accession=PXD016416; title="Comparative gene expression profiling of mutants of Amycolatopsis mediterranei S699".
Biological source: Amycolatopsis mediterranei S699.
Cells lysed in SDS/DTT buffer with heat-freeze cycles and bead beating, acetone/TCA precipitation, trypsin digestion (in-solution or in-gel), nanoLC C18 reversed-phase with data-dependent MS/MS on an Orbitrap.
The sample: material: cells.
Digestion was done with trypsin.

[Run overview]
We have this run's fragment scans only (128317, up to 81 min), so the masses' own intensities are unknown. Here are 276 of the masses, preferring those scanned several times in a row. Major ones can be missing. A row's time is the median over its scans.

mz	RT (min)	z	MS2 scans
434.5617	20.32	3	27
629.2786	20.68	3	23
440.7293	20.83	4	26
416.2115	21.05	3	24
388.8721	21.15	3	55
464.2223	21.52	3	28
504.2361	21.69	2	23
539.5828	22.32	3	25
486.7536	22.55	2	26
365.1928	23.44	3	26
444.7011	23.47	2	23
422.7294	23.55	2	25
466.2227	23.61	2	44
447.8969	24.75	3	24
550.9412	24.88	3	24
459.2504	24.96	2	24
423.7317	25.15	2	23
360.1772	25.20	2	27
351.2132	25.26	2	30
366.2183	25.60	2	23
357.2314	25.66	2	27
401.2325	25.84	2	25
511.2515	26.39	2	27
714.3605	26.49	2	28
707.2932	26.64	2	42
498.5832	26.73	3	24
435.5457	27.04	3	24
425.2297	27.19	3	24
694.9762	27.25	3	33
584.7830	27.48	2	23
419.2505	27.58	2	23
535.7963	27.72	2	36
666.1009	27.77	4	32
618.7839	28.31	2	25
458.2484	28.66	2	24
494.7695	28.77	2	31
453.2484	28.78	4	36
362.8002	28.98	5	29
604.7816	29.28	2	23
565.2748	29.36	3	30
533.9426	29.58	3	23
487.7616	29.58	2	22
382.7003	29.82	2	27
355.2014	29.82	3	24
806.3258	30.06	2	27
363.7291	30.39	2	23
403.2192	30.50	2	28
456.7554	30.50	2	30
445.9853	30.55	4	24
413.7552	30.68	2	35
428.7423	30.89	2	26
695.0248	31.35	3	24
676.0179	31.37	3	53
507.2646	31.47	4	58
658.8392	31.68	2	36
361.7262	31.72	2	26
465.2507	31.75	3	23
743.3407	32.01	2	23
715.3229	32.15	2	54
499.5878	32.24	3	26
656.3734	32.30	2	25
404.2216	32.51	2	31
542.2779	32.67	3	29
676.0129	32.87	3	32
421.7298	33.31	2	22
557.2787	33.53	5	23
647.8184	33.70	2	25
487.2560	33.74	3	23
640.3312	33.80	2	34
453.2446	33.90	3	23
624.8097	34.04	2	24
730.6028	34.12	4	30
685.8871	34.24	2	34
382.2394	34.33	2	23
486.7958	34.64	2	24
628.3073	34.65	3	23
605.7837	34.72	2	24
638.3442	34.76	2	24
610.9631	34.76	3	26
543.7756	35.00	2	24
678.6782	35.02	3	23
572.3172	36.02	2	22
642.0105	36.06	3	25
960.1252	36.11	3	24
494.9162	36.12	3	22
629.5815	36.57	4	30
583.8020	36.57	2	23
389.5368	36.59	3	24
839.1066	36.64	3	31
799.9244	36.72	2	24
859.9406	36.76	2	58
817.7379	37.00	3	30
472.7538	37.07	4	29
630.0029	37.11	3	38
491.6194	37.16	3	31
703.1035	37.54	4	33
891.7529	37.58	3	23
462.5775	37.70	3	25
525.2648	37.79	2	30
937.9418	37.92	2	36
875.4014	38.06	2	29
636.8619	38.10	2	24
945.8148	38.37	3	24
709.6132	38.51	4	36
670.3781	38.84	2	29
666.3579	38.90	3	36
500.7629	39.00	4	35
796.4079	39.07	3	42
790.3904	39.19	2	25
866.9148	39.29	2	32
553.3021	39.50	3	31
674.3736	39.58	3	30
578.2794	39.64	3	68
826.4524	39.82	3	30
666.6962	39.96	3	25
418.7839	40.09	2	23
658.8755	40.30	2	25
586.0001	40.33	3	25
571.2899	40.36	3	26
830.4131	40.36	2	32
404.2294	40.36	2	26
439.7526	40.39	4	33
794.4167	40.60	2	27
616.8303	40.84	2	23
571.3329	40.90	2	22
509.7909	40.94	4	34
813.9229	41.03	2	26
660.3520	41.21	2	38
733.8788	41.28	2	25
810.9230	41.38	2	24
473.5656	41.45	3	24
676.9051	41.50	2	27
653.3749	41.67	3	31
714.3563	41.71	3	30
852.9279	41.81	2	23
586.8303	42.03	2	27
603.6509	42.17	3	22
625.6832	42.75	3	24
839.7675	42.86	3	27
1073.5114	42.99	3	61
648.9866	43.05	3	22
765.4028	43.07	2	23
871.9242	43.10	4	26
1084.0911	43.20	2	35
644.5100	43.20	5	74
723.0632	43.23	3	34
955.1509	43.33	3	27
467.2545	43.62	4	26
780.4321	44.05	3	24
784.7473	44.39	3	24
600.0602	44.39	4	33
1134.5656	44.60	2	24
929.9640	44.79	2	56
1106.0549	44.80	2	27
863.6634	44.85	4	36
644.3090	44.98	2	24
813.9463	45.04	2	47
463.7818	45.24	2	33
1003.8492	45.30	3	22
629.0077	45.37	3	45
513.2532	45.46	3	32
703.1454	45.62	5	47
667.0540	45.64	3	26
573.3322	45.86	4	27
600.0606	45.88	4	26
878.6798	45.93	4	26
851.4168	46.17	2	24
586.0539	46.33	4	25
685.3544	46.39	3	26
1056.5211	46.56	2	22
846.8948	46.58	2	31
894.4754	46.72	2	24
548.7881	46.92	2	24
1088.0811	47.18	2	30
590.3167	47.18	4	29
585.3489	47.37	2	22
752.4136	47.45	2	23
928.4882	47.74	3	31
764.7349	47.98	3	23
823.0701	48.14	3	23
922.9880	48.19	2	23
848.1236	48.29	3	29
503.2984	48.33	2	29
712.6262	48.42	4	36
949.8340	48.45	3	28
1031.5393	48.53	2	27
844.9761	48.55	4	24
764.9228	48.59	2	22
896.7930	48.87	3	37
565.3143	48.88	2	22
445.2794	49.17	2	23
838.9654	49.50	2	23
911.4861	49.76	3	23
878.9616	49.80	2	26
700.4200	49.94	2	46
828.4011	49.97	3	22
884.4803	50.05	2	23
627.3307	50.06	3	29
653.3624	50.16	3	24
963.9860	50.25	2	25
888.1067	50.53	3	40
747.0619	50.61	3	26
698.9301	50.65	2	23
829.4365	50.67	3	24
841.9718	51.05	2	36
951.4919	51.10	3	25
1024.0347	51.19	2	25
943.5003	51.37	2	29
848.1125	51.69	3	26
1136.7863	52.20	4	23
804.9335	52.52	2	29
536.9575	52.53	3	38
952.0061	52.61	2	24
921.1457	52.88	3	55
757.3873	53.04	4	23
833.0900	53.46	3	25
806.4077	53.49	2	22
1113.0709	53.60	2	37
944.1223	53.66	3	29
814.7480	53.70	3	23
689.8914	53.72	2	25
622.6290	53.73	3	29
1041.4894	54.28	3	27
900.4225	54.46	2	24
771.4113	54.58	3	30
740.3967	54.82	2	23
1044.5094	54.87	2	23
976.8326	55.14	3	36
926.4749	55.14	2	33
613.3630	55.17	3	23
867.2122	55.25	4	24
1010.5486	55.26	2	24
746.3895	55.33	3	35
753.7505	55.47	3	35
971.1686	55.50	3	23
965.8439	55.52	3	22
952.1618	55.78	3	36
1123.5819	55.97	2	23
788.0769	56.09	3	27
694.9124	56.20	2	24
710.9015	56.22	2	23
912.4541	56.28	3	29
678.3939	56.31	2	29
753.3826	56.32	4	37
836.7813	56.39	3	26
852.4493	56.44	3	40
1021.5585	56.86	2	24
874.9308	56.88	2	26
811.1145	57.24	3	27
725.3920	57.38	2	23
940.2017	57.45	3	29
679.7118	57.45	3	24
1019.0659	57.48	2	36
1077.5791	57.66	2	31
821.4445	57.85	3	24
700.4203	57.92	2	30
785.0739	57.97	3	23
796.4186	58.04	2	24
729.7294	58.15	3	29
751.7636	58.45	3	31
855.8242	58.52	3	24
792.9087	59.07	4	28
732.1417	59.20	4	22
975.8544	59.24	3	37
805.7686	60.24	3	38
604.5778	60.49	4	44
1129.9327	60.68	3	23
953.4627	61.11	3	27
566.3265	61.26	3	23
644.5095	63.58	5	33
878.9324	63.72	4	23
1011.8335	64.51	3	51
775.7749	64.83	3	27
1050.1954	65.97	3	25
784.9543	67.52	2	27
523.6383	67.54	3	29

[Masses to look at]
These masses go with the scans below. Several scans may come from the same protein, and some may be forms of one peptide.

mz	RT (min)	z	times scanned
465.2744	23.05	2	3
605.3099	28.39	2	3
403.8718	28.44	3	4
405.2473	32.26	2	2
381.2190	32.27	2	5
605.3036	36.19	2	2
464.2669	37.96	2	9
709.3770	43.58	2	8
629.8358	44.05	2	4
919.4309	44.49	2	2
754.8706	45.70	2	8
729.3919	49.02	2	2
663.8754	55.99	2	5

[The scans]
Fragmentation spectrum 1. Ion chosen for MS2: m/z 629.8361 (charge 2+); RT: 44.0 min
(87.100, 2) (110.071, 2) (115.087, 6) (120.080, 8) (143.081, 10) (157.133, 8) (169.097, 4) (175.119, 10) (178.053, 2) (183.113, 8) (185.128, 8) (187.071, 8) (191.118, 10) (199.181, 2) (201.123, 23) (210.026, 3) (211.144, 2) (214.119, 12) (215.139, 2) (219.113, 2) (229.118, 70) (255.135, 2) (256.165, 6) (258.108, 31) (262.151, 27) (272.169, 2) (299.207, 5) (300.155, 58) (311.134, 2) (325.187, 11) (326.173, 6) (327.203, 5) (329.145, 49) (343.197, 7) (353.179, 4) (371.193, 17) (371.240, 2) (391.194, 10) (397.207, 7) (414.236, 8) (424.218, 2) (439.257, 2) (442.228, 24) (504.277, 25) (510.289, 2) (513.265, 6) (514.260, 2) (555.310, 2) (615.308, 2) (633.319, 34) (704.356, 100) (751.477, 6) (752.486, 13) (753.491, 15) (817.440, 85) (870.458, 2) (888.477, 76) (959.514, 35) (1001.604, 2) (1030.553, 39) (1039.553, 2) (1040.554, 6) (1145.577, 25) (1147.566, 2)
Annotation:
mz,ion
175.119,y1
262.151,y2
391.194,y3
504.277,y4
633.319,y5
704.356,y6
817.440,y7
888.477,y8
959.514,y9
1030.553,y10
1145.577,y11
229.118,b2
300.155,b3
371.193,b4
442.228,b5
555.310,b6
615.308,y5-H2O
870.458,y8-H2O
353.179,b4-H2O
424.218,b5-H2O
201.123,a2
343.197,a4
414.236,a5
115.087,internal-AA-CO
143.081,internal-AA
157.133,internal-AL-CO
185.128,internal-AL
187.071,internal-DA
214.119,internal-AAA
256.165,internal-AAL
258.108,internal-DAA
327.203,internal-AAAL
329.145,internal-DAAA
Match: IDAAALAELESR
Confidence in the match: 99%
Could also be: none

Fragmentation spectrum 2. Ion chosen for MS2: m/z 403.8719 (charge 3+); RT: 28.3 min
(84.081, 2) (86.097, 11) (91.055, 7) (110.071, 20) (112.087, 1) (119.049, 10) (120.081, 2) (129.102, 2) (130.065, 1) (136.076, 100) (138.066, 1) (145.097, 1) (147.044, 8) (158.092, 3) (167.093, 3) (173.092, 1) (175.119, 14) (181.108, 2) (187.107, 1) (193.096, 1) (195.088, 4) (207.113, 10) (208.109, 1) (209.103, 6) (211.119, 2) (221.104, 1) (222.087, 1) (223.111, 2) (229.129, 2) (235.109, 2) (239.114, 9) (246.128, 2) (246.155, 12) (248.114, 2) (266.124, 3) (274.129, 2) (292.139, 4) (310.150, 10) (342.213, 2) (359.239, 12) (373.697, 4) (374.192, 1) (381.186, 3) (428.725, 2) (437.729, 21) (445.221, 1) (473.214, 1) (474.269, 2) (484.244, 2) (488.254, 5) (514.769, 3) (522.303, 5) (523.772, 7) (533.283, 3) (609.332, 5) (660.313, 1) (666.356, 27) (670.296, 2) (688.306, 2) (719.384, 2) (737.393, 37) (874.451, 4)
Annotation:
mz,ion
175.119,y1
246.155,y2
359.239,y3
522.303,y4
609.332,y5
666.356,y6
737.393,y7
874.451,y8
437.729,y8^2
488.254,y9^2
523.772,y10^2
235.109,b2
473.214,b4
688.306,b7
158.092,y1-NH3
229.129,y2-NH3
342.213,y3-NH3
719.384,y7-H2O
428.725,y8-H2O^2
514.769,y10-H2O^2
670.296,b7-H2O
207.113,a2
445.221,a4
660.313,a7
145.097,internal-AT-CO
173.092,internal-AT
181.108,internal-HA-CO
209.103,internal-HA
211.119,internal-TH-CO
221.104,internal-TH-H2O
239.114,internal-TH
266.124,internal-HAG
292.139,internal-ATH-H2O
310.150,internal-ATH
381.186,internal-ATHA
86.097,imm. L/I
110.071,imm. H
112.087,imm. R-NH3
136.076,imm. Y
Match: YATHAGSYLAR
Confidence in the match: 99%
Could also be: none

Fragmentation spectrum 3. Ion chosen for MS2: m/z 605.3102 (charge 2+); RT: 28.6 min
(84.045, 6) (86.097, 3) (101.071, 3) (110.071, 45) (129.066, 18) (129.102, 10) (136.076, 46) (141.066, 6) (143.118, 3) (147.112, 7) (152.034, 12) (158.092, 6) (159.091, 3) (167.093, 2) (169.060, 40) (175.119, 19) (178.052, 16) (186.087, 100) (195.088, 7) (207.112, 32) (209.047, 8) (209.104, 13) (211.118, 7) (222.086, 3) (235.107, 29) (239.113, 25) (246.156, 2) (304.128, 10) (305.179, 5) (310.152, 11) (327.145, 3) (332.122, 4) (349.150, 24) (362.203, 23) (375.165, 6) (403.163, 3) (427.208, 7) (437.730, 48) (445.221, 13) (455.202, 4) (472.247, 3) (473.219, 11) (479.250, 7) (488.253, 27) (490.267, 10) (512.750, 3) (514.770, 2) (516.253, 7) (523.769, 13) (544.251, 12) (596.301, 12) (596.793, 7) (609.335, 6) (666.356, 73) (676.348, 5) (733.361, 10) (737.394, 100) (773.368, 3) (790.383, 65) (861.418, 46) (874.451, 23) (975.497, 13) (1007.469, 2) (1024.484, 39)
Same neutral mass as scan 2, in a different charge state and at about the same time. The peaks in common include scan 2's y2, y5, y6, y7, y8, y8^2, y9^2 and y10^2.
Annotation:
mz,ion
175.119,y1
246.156,y2
609.335,y5
666.356,y6
737.394,y7
874.451,y8
437.730,y8^2
975.497,y9
488.253,y9^2
523.769,y10^2
235.107,b2
473.219,b4
544.251,b5
158.092,y1-NH3
479.250,y9-H2O^2
514.770,y10-H2O^2
455.202,b4-H2O
207.112,a2
445.221,a4
516.253,a5
596.301,precursor-H2O^2
596.793,precursor-NH3^2
101.071,internal-AG-CO
129.066,internal-AG
209.104,internal-HA
211.118,internal-TH-CO
239.113,internal-TH
310.152,internal-ATH
86.097,imm. L/I
110.071,imm. H
136.076,imm. Y
Match: YATHAGSYLAR
Confidence in the match: 90%
Could also be: none
Probable second peptide in the scan: GQYAGGWQGGTK (2+), giving y1 147.112, b2 186.087, y3 305.179, b3 349.150, y4 362.203, y7 733.361, y8 790.383, y9 861.418, y10 1024.484

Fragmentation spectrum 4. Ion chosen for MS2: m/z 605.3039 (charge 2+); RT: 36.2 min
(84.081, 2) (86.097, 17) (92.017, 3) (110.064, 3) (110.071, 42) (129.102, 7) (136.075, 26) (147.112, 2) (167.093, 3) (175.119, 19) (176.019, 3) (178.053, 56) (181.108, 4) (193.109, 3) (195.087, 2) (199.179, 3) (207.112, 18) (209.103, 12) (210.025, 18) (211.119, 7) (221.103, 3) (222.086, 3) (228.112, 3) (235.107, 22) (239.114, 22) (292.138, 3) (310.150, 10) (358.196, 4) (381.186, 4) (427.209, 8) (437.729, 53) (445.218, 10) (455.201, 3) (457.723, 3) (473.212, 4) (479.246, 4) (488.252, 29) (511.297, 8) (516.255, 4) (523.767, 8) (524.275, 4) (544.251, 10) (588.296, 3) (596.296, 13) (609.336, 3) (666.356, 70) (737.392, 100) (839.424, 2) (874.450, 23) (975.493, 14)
Same neutral mass as scan 2, in a different charge state, but 8 min later. Shared peaks include scan 2's y1, y5, y6, y7, y8, y8^2, y9^2 and y10^2.
Annotation:
mz,ion
175.119,y1
609.336,y5
666.356,y6
737.392,y7
874.450,y8
437.729,y8^2
975.493,y9
488.252,y9^2
523.767,y10^2
235.107,b2
473.212,b4
544.251,b5
479.246,y9-H2O^2
455.201,b4-H2O
292.138,b6-H2O^2
207.112,a2
445.218,a4
516.255,a5
596.296,precursor-H2O^2
181.108,internal-HA-CO
209.103,internal-HA
211.119,internal-TH-CO
221.103,internal-TH-H2O
239.114,internal-TH
310.150,internal-ATH
381.186,internal-ATHA
86.097,imm. L/I
110.071,imm. H
136.075,imm. Y
Match: YATHAGSYLAR
Confidence in the match: 99%
Could also be: none

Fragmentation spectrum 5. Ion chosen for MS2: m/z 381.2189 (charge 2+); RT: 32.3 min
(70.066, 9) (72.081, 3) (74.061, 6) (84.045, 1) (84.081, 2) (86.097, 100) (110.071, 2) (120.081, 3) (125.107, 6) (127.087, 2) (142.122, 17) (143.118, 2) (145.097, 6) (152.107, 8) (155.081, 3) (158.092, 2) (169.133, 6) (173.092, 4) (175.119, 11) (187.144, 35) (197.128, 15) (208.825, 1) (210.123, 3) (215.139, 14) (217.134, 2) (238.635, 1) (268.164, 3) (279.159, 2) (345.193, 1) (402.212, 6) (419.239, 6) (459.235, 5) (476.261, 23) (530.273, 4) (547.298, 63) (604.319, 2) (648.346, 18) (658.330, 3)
Annotation:
mz,ion
175.119,y1
419.239,y3
476.261,y4
238.635,y4^2
547.298,y5
648.346,y6
215.139,b2
158.092,y1-NH3
402.212,y3-NH3
459.235,y4-NH3
530.273,y5-NH3
197.128,b2-H2O
268.164,b3-H2O
187.144,a2
127.087,internal-GP-CO
145.097,internal-TA-CO
155.081,internal-GP
173.092,internal-TA
70.066,imm. P
74.061,imm. T
86.097,imm. L/I
120.081,imm. F
Match: LTAGPFR
Confidence in the match: 99%
Could also be: none

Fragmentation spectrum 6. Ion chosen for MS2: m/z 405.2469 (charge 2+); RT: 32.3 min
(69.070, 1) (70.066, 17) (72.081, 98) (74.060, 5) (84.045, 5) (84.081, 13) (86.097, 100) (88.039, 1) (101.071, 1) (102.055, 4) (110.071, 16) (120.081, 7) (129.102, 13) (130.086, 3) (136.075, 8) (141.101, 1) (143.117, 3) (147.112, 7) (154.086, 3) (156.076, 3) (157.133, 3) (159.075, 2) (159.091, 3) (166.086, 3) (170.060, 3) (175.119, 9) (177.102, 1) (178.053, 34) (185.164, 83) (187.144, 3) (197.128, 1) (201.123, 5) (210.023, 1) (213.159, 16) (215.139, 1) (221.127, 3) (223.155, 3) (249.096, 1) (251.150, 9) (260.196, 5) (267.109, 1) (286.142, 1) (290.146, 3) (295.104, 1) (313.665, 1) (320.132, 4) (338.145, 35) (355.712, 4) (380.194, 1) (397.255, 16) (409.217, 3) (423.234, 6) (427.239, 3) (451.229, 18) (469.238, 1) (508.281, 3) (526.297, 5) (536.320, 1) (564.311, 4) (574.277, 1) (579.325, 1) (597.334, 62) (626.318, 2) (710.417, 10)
Annotation:
mz,ion
147.112,y1
260.196,y2
397.255,y3
526.297,y4
597.334,y5
710.417,y6
355.712,y6^2
213.159,b2
129.102,y1-H2O
130.086,y1-NH3
508.281,y4-H2O
579.325,y5-H2O
185.164,a2
223.155,internal-HL-CO
249.096,internal-EH-H2O
251.150,internal-HL
267.109,internal-EH
320.132,internal-AEH-H2O
338.145,internal-AEH
380.194,internal-EHL
451.229,internal-IAEH
72.081,imm. V
84.045,imm. E-H2O
84.081,imm. K-NH3
86.097,imm. L/I
102.055,imm. E
110.071,imm. H
Match: VIAEHLK
Confidence in the match: 99%
Could also be: none

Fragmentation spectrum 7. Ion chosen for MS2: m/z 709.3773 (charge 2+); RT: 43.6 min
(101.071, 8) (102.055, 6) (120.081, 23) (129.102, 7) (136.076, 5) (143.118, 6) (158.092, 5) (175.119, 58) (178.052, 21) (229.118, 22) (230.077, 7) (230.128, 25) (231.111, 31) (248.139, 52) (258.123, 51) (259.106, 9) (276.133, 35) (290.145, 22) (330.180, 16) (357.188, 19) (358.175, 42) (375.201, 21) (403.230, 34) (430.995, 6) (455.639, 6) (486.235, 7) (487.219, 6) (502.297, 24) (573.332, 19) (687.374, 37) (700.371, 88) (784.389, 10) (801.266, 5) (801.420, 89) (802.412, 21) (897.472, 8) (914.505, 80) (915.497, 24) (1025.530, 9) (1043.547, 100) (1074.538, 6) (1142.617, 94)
Annotation:
mz,ion
175.119,y1
290.145,y2
403.230,y3
502.297,y4
573.332,y5
687.374,y6
801.420,y7
914.505,y8
1043.547,y9
1142.617,y10
276.133,b2
375.201,b3
158.092,y1-NH3
784.389,y7-NH3
897.472,y8-NH3
1025.530,y9-H2O
258.123,b2-H2O
259.106,b2-NH3
357.188,b3-H2O
358.175,b3-NH3
486.235,b4-H2O
487.219,b4-NH3
101.071,a1
248.139,a2
700.371,precursor-H2O^2
229.118,internal-VE
102.055,imm. E
120.081,imm. F
Match: QFVELNNAVLDR
Confidence in the match: 99%
Could also be: none

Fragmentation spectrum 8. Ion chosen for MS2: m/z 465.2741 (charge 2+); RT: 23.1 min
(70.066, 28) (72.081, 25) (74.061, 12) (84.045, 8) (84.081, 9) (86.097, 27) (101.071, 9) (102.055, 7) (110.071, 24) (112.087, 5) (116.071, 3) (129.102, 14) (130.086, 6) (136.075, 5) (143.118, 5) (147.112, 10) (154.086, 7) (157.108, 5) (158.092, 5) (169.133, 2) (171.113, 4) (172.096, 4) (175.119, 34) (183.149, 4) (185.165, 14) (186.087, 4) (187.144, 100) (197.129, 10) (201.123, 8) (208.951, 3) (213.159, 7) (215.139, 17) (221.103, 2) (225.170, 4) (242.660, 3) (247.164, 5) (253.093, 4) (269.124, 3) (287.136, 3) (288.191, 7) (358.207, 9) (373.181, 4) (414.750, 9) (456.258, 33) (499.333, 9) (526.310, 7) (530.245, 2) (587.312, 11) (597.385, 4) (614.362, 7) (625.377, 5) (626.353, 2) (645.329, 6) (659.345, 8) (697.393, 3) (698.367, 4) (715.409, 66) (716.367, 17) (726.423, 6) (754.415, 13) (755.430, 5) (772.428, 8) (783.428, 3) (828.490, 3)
Annotation:
mz,ion
147.112,y1
499.333,y4
614.362,y5
715.409,y6
358.207,y6^2
828.490,y7
414.750,y7^2
215.139,b2
587.312,b5
783.428,b7
129.102,y1-H2O
130.086,y1-NH3
697.393,y6-H2O
197.129,b2-H2O
74.061,a1
187.144,a2
288.191,a3
373.181,internal-TDR
70.066,imm. P
72.081,imm. V
84.081,imm. K-NH3
86.097,imm. L/I
112.087,imm. R-NH3
Match: TLTDRPVK
Confidence in the match: 99%
Could also be: none

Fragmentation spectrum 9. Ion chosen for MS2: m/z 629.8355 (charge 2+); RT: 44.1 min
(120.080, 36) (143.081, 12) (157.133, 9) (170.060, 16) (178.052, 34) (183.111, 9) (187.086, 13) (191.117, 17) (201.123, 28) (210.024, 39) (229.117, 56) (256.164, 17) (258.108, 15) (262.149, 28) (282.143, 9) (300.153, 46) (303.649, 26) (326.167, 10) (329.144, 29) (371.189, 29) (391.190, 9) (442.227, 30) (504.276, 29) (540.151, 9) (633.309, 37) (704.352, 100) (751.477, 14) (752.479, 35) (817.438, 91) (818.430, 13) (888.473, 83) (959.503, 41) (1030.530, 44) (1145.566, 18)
Same precursor as scan 1 and at about the same time. Recurring here: scan 1's y3, y4, y5, y6, y7, y8, y9 and y11.
Annotation:
mz,ion
262.149,y2
391.190,y3
504.276,y4
633.309,y5
704.352,y6
817.438,y7
888.473,y8
959.503,y9
1145.566,y11
229.117,b2
300.153,b3
371.189,b4
442.227,b5
282.143,b3-H2O
201.123,a2
143.081,internal-AA
256.164,internal-AAL
258.108,internal-DAA
329.144,internal-DAAA
Match: IDAAALAELESR
Confidence in the match: 99%
Could also be: none

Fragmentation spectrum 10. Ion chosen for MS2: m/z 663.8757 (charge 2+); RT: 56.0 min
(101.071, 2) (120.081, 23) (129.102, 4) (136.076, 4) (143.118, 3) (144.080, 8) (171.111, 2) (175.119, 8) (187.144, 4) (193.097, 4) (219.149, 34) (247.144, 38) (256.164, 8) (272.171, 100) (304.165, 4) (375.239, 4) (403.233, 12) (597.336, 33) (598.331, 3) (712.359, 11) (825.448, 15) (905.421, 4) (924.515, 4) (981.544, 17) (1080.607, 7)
Annotation:
mz,ion
175.119,y1
272.171,y2
597.336,y5
712.359,y6
825.448,y7
924.515,y8
981.544,y9
1080.607,y10
247.144,b2
403.233,b4
219.149,a2
375.239,a4
256.164,internal-VGV
304.165,internal-FVG
120.081,imm. F
Match: VFVGVIDPIDPR
Confidence in the match: 99%
Could also be: none

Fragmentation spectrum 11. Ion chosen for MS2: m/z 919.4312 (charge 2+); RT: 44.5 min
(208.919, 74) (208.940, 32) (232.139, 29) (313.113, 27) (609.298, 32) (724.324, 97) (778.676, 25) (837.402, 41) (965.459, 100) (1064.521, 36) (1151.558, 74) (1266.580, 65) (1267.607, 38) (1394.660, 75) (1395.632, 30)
Annotation:
mz,ion
232.139,y2
609.298,y5
724.324,y6
837.402,y7
965.459,y8
1064.521,y9
1151.558,y10
1266.580,y11
1394.660,y13
Match: GSLDAGADSVQIDFTEGR
Confidence in the match: 99%
Could also be: none

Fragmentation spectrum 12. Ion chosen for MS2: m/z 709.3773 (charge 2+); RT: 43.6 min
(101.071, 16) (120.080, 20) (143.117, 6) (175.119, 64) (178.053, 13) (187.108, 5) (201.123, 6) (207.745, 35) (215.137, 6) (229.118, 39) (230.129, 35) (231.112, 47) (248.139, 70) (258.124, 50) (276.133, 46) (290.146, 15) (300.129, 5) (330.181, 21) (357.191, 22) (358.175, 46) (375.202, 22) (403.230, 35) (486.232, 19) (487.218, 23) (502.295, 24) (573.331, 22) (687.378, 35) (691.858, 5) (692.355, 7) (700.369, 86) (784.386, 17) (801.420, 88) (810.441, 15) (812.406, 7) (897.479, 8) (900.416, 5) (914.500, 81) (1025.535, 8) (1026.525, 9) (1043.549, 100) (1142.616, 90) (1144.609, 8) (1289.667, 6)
Same precursor as scan 7 and at about the same time. Recurring here: that scan's y3, y4, y5, y6, y7, y8, y9 and y10.
Annotation:
mz,ion
175.119,y1
290.146,y2
403.230,y3
502.295,y4
573.331,y5
687.378,y6
801.420,y7
914.500,y8
1043.549,y9
1142.616,y10
276.133,b2
375.202,b3
784.386,y7-NH3
897.479,y8-NH3
1025.535,y9-H2O
1026.525,y9-NH3
258.124,b2-H2O
357.191,b3-H2O
358.175,b3-NH3
486.232,b4-H2O
487.218,b4-NH3
101.071,a1
248.139,a2
700.369,precursor-H2O^2
201.123,internal-VE-CO
229.118,internal-VE
300.129,internal-NNA
120.080,imm. F
Match: QFVELNNAVLDR
Confidence in the match: 99%
Could also be: none

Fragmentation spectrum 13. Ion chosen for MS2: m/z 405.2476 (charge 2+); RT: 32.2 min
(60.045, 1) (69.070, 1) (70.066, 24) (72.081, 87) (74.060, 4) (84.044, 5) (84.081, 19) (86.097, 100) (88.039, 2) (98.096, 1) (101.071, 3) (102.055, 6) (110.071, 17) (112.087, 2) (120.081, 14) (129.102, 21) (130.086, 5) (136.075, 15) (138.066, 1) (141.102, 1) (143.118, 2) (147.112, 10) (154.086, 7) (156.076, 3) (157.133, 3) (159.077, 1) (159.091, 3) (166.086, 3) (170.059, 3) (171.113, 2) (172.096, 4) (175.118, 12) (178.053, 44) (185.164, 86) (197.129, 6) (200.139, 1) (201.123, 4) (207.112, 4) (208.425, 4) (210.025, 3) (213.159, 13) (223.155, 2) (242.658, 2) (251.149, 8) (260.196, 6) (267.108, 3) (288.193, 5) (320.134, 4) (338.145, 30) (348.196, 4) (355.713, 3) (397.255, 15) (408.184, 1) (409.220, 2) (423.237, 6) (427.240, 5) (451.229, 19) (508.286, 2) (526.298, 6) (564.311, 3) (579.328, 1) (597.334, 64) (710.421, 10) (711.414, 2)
Same precursor as scan 6 and at about the same time. Shared peaks include scan 6's b2, y1, y2, y3, y4, y5, y6 and y6^2.
Annotation:
mz,ion
147.112,y1
260.196,y2
397.255,y3
526.298,y4
597.334,y5
710.421,y6
355.713,y6^2
213.159,b2
129.102,y1-H2O
130.086,y1-NH3
508.286,y4-H2O
579.328,y5-H2O
185.164,a2
223.155,internal-HL-CO
251.149,internal-HL
267.108,internal-EH
320.134,internal-AEH-H2O
338.145,internal-AEH
451.229,internal-IAEH
72.081,imm. V
84.044,imm. E-H2O
84.081,imm. K-NH3
86.097,imm. L/I
102.055,imm. E
110.071,imm. H
Match: VIAEHLK
Confidence in the match: 99%
Could also be: none

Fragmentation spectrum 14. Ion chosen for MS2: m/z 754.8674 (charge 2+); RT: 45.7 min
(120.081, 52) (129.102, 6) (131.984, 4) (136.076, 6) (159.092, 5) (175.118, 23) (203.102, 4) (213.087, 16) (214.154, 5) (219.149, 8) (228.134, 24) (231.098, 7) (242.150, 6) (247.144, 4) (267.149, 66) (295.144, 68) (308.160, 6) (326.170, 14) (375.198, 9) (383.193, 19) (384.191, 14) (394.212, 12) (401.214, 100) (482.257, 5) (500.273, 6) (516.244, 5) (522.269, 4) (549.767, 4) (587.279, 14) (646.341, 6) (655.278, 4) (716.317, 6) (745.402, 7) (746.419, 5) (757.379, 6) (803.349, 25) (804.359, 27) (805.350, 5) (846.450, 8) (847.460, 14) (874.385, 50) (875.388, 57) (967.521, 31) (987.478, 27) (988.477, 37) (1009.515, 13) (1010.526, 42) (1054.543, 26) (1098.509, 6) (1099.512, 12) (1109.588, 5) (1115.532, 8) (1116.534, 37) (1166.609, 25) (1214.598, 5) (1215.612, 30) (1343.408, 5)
Annotation:
mz,ion
175.118,y1
401.214,y3
516.244,y4
587.279,y5
716.317,y6
803.349,y7
874.385,y8
987.478,y9
1115.532,y10
1214.598,y11
295.144,b2
394.212,b3
522.269,b4
384.191,y3-NH3
1098.509,y10-NH3
267.149,a2
213.087,internal-DP
214.154,internal-QL-CO
219.149,internal-FV-CO
228.134,internal-VQ
242.150,internal-QL
247.144,internal-FV
120.081,imm. F
Match: FFVQLASEADPER
Confidence in the match: 90%
Could also be: none
Probable second peptide in the scan: ETLGVYTVEQLEK (2+), giving b2 231.098, b5 500.273, y5 646.341, y6 745.402, y7 846.450, y8 1009.515

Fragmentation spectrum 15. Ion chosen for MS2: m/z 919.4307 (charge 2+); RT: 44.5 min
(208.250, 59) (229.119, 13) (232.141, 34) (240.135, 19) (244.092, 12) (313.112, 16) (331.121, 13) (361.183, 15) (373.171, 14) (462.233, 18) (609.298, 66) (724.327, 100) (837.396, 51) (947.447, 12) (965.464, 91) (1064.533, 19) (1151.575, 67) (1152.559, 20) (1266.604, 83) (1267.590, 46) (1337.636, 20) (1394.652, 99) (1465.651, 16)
The same precursor as scan 11 and at about the same time. Recurring here: that scan's y5, y6, y7, y8, y9, y10, y11 and y13.
Annotation:
mz,ion
232.141,y2
361.183,y3
462.233,y4
609.298,y5
724.327,y6
837.396,y7
965.464,y8
1064.533,y9
1151.575,y10
1266.604,y11
1337.636,y12
1394.652,y13
373.171,b4
947.447,y8-H2O
240.135,b3-H2O
229.119,internal-LD
244.092,internal-DAG
Match: GSLDAGADSVQIDFTEGR
Confidence in the match: 99%
Could also be: none

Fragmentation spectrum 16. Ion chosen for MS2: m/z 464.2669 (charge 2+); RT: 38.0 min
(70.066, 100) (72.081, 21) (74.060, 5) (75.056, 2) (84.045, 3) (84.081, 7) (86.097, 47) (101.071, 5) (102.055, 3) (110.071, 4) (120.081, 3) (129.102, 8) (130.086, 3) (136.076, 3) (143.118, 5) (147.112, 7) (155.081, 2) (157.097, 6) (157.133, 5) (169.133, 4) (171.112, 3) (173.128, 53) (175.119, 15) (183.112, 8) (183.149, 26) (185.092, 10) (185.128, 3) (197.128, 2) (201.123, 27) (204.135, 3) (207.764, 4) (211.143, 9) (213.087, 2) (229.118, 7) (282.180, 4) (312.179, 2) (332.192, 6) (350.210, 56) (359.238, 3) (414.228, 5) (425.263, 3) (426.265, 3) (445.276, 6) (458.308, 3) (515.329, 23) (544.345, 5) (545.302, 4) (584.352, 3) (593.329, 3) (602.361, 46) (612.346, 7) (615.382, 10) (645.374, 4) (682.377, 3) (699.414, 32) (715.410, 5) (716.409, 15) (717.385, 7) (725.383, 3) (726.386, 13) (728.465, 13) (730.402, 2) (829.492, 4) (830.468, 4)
Annotation:
mz,ion
175.119,y1
458.308,y4
515.329,y5
602.361,y6
699.414,y7
350.210,y7^2
229.118,b2
584.352,y6-H2O
201.123,a2
143.118,internal-GL-CO
157.097,internal-PS-CO
171.112,internal-GL
185.092,internal-PS
213.087,internal-DP
70.066,imm. P
86.097,imm. L/I
Match: LDPSGGLLR
Confidence in the match: 99%
Could also be: none
Probable second peptide in the scan: TVIAVLGAGK (2+), giving y1 147.112, y2 204.135, y4 332.192, y5 445.276, y6 544.345, y7 615.382, y8 728.465

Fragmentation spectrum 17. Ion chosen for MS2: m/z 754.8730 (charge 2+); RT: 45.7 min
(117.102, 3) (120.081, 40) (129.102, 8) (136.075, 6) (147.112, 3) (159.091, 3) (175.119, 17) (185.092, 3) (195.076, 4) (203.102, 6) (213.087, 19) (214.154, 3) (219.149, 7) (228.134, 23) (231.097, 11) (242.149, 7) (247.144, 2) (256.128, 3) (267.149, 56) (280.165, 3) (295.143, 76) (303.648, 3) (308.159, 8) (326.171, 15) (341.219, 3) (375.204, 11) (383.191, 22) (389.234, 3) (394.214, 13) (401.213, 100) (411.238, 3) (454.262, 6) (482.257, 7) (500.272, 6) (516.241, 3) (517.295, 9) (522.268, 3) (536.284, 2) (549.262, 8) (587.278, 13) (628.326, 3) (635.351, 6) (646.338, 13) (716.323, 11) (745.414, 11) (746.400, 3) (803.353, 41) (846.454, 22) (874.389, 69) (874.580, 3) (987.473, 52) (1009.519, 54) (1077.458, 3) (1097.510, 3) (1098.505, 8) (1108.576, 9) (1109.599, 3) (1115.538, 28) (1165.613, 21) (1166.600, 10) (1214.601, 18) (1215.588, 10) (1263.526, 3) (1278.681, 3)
Same precursor as scan 14 and at about the same time. Shared peaks include scan 14's y4, y5, y6, y7, y8, y9, y10 and y11.
Annotation:
mz,ion
175.119,y1
401.213,y3
516.241,y4
587.278,y5
716.323,y6
803.353,y7
874.389,y8
987.473,y9
1115.538,y10
1214.601,y11
295.143,b2
394.214,b3
522.268,b4
635.351,b5
1097.510,y10-H2O
1098.505,y10-NH3
549.262,y10-H2O^2
267.149,a2
185.092,internal-DP-CO
213.087,internal-DP
214.154,internal-QL-CO
219.149,internal-FV-CO
228.134,internal-VQ
242.149,internal-QL
247.144,internal-FV
341.219,internal-VQL
375.204,internal-FVQ
120.081,imm. F
Match: FFVQLASEADPER
Confidence in the match: 99%
Could also be: none
Probable second peptide in the scan: ETLGVYTVEQLEK (2+), giving y1 147.112, b2 231.097, b5 500.272, y4 517.295, y5 646.338, y6 745.414, y7 846.454, y8 1009.519, y10 1165.613

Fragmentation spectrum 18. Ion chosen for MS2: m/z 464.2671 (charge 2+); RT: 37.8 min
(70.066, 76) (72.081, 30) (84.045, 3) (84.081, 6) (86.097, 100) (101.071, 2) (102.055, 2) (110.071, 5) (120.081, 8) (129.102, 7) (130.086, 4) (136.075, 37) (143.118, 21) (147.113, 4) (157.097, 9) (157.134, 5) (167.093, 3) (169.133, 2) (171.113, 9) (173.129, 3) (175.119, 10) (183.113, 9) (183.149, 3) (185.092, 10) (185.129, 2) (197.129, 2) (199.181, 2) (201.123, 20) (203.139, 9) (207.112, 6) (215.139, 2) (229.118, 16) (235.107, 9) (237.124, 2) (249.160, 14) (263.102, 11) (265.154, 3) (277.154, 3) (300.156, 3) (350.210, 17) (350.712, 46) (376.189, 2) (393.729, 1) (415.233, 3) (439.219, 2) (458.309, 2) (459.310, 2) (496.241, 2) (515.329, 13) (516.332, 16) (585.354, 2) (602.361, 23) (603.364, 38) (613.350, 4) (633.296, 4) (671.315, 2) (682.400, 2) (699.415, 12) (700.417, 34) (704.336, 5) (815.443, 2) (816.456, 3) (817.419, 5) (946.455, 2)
Same precursor as scan 16 and at about the same time. The peaks in common include that scan's b2, y1, y4, y5, y6, y7 and y7^2.
Annotation:
mz,ion
175.119,y1
458.309,y4
515.329,y5
602.361,y6
699.415,y7
350.210,y7^2
229.118,b2
201.123,a2
143.118,internal-GL-CO
157.097,internal-PS-CO
171.113,internal-GL
185.092,internal-PS
70.066,imm. P
86.097,imm. L/I
Match: LDPSGGLLR
Confidence in the match: 99%
Could also be: none

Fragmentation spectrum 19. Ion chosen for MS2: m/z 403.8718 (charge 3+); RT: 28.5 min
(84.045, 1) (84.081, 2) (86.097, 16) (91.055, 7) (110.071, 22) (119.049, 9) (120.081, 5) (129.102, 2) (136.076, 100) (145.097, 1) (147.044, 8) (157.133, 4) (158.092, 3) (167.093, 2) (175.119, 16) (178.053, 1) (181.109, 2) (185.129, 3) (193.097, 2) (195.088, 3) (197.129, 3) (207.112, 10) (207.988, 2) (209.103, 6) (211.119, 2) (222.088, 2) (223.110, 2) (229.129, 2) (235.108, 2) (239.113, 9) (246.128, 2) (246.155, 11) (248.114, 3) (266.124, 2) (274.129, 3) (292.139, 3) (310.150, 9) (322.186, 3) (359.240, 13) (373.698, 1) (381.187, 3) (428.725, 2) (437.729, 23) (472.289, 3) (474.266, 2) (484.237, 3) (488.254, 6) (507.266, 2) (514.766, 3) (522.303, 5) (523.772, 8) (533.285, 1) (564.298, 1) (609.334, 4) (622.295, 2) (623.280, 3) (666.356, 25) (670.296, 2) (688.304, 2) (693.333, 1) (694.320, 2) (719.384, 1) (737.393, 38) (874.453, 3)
Same precursor as scan 2 and at about the same time. Shared peaks include scan 2's y4, y5, y6, y7, y8, y8^2, y9^2 and y10^2.
Annotation:
mz,ion
175.119,y1
246.155,y2
359.240,y3
522.303,y4
609.334,y5
666.356,y6
737.393,y7
874.453,y8
437.729,y8^2
488.254,y9^2
523.772,y10^2
235.108,b2
688.304,b7
158.092,y1-NH3
229.129,y2-NH3
719.384,y7-H2O
428.725,y8-H2O^2
514.766,y10-H2O^2
670.296,b7-H2O
207.112,a2
157.133,internal-LA-CO
181.109,internal-HA-CO
185.129,internal-LA
209.103,internal-HA
211.119,internal-TH-CO
239.113,internal-TH
266.124,internal-HAG
292.139,internal-ATH-H2O
310.150,internal-ATH
381.187,internal-ATHA
86.097,imm. L/I
110.071,imm. H
136.076,imm. Y
Match: YATHAGSYLAR
Confidence in the match: 99%
Could also be: none

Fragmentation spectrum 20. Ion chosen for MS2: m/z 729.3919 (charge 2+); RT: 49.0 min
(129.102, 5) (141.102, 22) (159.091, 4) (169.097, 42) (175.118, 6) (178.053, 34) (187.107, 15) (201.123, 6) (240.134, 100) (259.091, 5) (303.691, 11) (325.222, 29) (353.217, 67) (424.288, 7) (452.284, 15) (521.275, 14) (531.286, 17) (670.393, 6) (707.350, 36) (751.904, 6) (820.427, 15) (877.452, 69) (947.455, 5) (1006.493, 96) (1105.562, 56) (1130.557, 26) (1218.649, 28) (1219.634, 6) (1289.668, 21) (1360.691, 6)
Annotation:
mz,ion
175.118,y1
521.275,y5
707.350,y7
820.427,y8
877.452,y9
1006.493,y10
1105.562,y11
1218.649,y12
1289.668,y13
169.097,b2
240.134,b3
353.217,b4
452.284,b5
141.102,a2
325.222,a4
424.288,a5
Match: PAALVEGLGEFAAGR
Confidence in the match: 99%
Could also be: none

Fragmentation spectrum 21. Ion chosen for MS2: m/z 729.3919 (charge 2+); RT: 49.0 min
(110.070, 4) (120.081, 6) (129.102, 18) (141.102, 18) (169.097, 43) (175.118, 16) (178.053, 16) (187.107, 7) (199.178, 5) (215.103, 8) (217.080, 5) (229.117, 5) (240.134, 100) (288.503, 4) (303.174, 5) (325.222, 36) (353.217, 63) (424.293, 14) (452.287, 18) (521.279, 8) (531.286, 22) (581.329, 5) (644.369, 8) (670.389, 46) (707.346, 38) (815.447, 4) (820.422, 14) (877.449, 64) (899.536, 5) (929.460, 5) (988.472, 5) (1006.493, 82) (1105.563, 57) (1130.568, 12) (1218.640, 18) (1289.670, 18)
The same precursor as scan 20 and at about the same time. Shared peaks include scan 20's y5, y7, y8, y9, y10, y11, y12 and y13.
Annotation:
mz,ion
175.118,y1
303.174,y3
521.279,y5
707.346,y7
820.422,y8
877.449,y9
1006.493,y10
1105.563,y11
1218.640,y12
1289.670,y13
169.097,b2
240.134,b3
353.217,b4
452.287,b5
581.329,b6
988.472,y10-H2O
141.102,a2
325.222,a4
424.293,a5
229.117,internal-VE
120.081,imm. F
Match: PAALVEGLGEFAAGR
Confidence in the match: 99%
Could also be: none

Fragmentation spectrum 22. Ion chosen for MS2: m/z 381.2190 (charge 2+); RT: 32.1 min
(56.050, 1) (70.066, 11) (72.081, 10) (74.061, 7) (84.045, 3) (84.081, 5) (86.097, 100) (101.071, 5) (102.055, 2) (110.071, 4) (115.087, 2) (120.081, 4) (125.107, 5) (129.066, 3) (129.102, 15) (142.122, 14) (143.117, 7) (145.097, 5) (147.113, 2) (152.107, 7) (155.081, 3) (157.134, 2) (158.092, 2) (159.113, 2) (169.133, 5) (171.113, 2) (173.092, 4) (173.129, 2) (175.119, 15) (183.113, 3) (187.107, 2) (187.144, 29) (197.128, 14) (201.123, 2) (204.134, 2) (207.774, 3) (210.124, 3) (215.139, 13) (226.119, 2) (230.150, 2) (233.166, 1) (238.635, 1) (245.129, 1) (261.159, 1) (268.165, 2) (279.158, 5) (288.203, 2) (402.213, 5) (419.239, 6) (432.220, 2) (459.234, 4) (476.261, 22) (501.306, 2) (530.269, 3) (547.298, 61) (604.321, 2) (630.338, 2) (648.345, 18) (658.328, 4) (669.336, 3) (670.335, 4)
Same precursor as scan 5 and at about the same time. Shared peaks include scan 5's b2, y1, y3, y4, y4^2, y5 and y6.
Annotation:
mz,ion
175.119,y1
419.239,y3
476.261,y4
238.635,y4^2
547.298,y5
648.345,y6
215.139,b2
158.092,y1-NH3
402.213,y3-NH3
459.234,y4-NH3
530.269,y5-NH3
630.338,y6-H2O
197.128,b2-H2O
268.165,b3-H2O
187.144,a2
101.071,internal-AG-CO
129.066,internal-AG
145.097,internal-TA-CO
155.081,internal-GP
173.092,internal-TA
226.119,internal-AGP
245.129,internal-PF
70.066,imm. P
74.061,imm. T
86.097,imm. L/I
120.081,imm. F
Match: LTAGPFR
Confidence in the match: 98%
Could also be: none

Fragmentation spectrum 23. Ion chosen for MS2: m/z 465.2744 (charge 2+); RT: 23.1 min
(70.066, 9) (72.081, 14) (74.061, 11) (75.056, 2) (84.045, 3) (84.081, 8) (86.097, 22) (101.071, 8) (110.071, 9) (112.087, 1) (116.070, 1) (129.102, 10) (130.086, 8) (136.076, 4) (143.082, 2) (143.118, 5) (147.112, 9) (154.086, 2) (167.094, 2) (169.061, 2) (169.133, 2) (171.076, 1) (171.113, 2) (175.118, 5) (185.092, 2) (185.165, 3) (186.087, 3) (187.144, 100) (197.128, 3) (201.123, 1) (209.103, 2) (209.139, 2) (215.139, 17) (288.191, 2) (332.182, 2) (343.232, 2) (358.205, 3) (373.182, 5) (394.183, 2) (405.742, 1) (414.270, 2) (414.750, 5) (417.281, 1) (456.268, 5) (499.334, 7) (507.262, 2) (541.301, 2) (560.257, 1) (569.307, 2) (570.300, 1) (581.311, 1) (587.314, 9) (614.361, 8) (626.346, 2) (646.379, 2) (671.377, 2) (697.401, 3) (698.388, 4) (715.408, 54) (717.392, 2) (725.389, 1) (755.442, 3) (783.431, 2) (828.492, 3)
Same precursor as scan 8 and at about the same time. Shared peaks include that scan's b7, y1, y4, y5, y6, y6^2, y7 and y7^2.
Annotation:
mz,ion
147.112,y1
343.232,y3
499.334,y4
614.361,y5
715.408,y6
358.205,y6^2
828.492,y7
414.750,y7^2
215.139,b2
587.314,b5
783.431,b7
129.102,y1-H2O
130.086,y1-NH3
697.401,y6-H2O
698.388,y6-NH3
405.742,y7-H2O^2
197.128,b2-H2O
569.307,b5-H2O
74.061,a1
187.144,a2
288.191,a3
755.442,a7
456.268,precursor-H2O^2
373.182,internal-TDR
70.066,imm. P
72.081,imm. V
84.081,imm. K-NH3
86.097,imm. L/I
112.087,imm. R-NH3
Match: TLTDRPVK
Confidence in the match: 99%
Could also be: none

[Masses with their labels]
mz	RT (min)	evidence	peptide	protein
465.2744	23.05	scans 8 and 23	TLTDRPVK	5-methyltetrahydropteroyltriglutamate-homocysteine S-methyltransferase (A0A9R0P042)
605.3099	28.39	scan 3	YATHAGSYLAR	5-methyltetrahydropteroyltriglutamate-homocysteine S-methyltransferase (A0A9R0P042)
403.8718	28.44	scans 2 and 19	YATHAGSYLAR	5-methyltetrahydropteroyltriglutamate-homocysteine S-methyltransferase (A0A9R0P042)
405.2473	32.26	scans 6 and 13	VIAEHLK	5-methyltetrahydropteroyltriglutamate-homocysteine S-methyltransferase (A0A9R0P042)
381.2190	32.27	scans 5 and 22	LTAGPFR	5-methyltetrahydropteroyltriglutamate-homocysteine S-methyltransferase (A0A9R0P042)
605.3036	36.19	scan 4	YATHAGSYLAR	5-methyltetrahydropteroyltriglutamate-homocysteine S-methyltransferase (A0A9R0P042)
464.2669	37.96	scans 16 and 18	LDPSGGLLR	5-methyltetrahydropteroyltriglutamate-homocysteine S-methyltransferase (A0A9R0P042)
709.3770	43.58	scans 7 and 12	QFVELNNAVLDR	5-methyltetrahydropteroyltriglutamate-homocysteine S-methyltransferase (A0A9R0P042)
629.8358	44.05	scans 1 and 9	IDAAALAELESR	5-methyltetrahydropteroyltriglutamate-homocysteine S-methyltransferase (A0A9R0P042)
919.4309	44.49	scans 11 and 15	GSLDAGADSVQIDFTEGR	5-methyltetrahydropteroyltriglutamate-homocysteine S-methyltransferase (A0A9R0P042)
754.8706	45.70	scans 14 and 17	FFVQLASEADPER	5-methyltetrahydropteroyltriglutamate-homocysteine S-methyltransferase (A0A9R0P042)
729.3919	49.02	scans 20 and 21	PAALVEGLGEFAAGR	5-methyltetrahydropteroyltriglutamate-homocysteine S-methyltransferase (A0A9R0P042)
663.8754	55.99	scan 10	VFVGVIDPIDPR	5-methyltetrahydropteroyltriglutamate-homocysteine S-methyltransferase (A0A9R0P042)

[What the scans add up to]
- Scans 1, 2, 3, 4, 5, 6, 7, 8, 9, 10, 11, 12, 13, 14, 15, 16, 17, 18, 19, 20, 21, 22 and 23: 11 peptides of 5-methyltetrahydropteroyltriglutamate-homocysteine S-methyltransferase (RAM_26780, A0A9R0P042). These scans cover residues 14-40, 98-115, 118-125, 165-182, 187-207, 251-263, 267-273 and 278-289 of its 353 residues.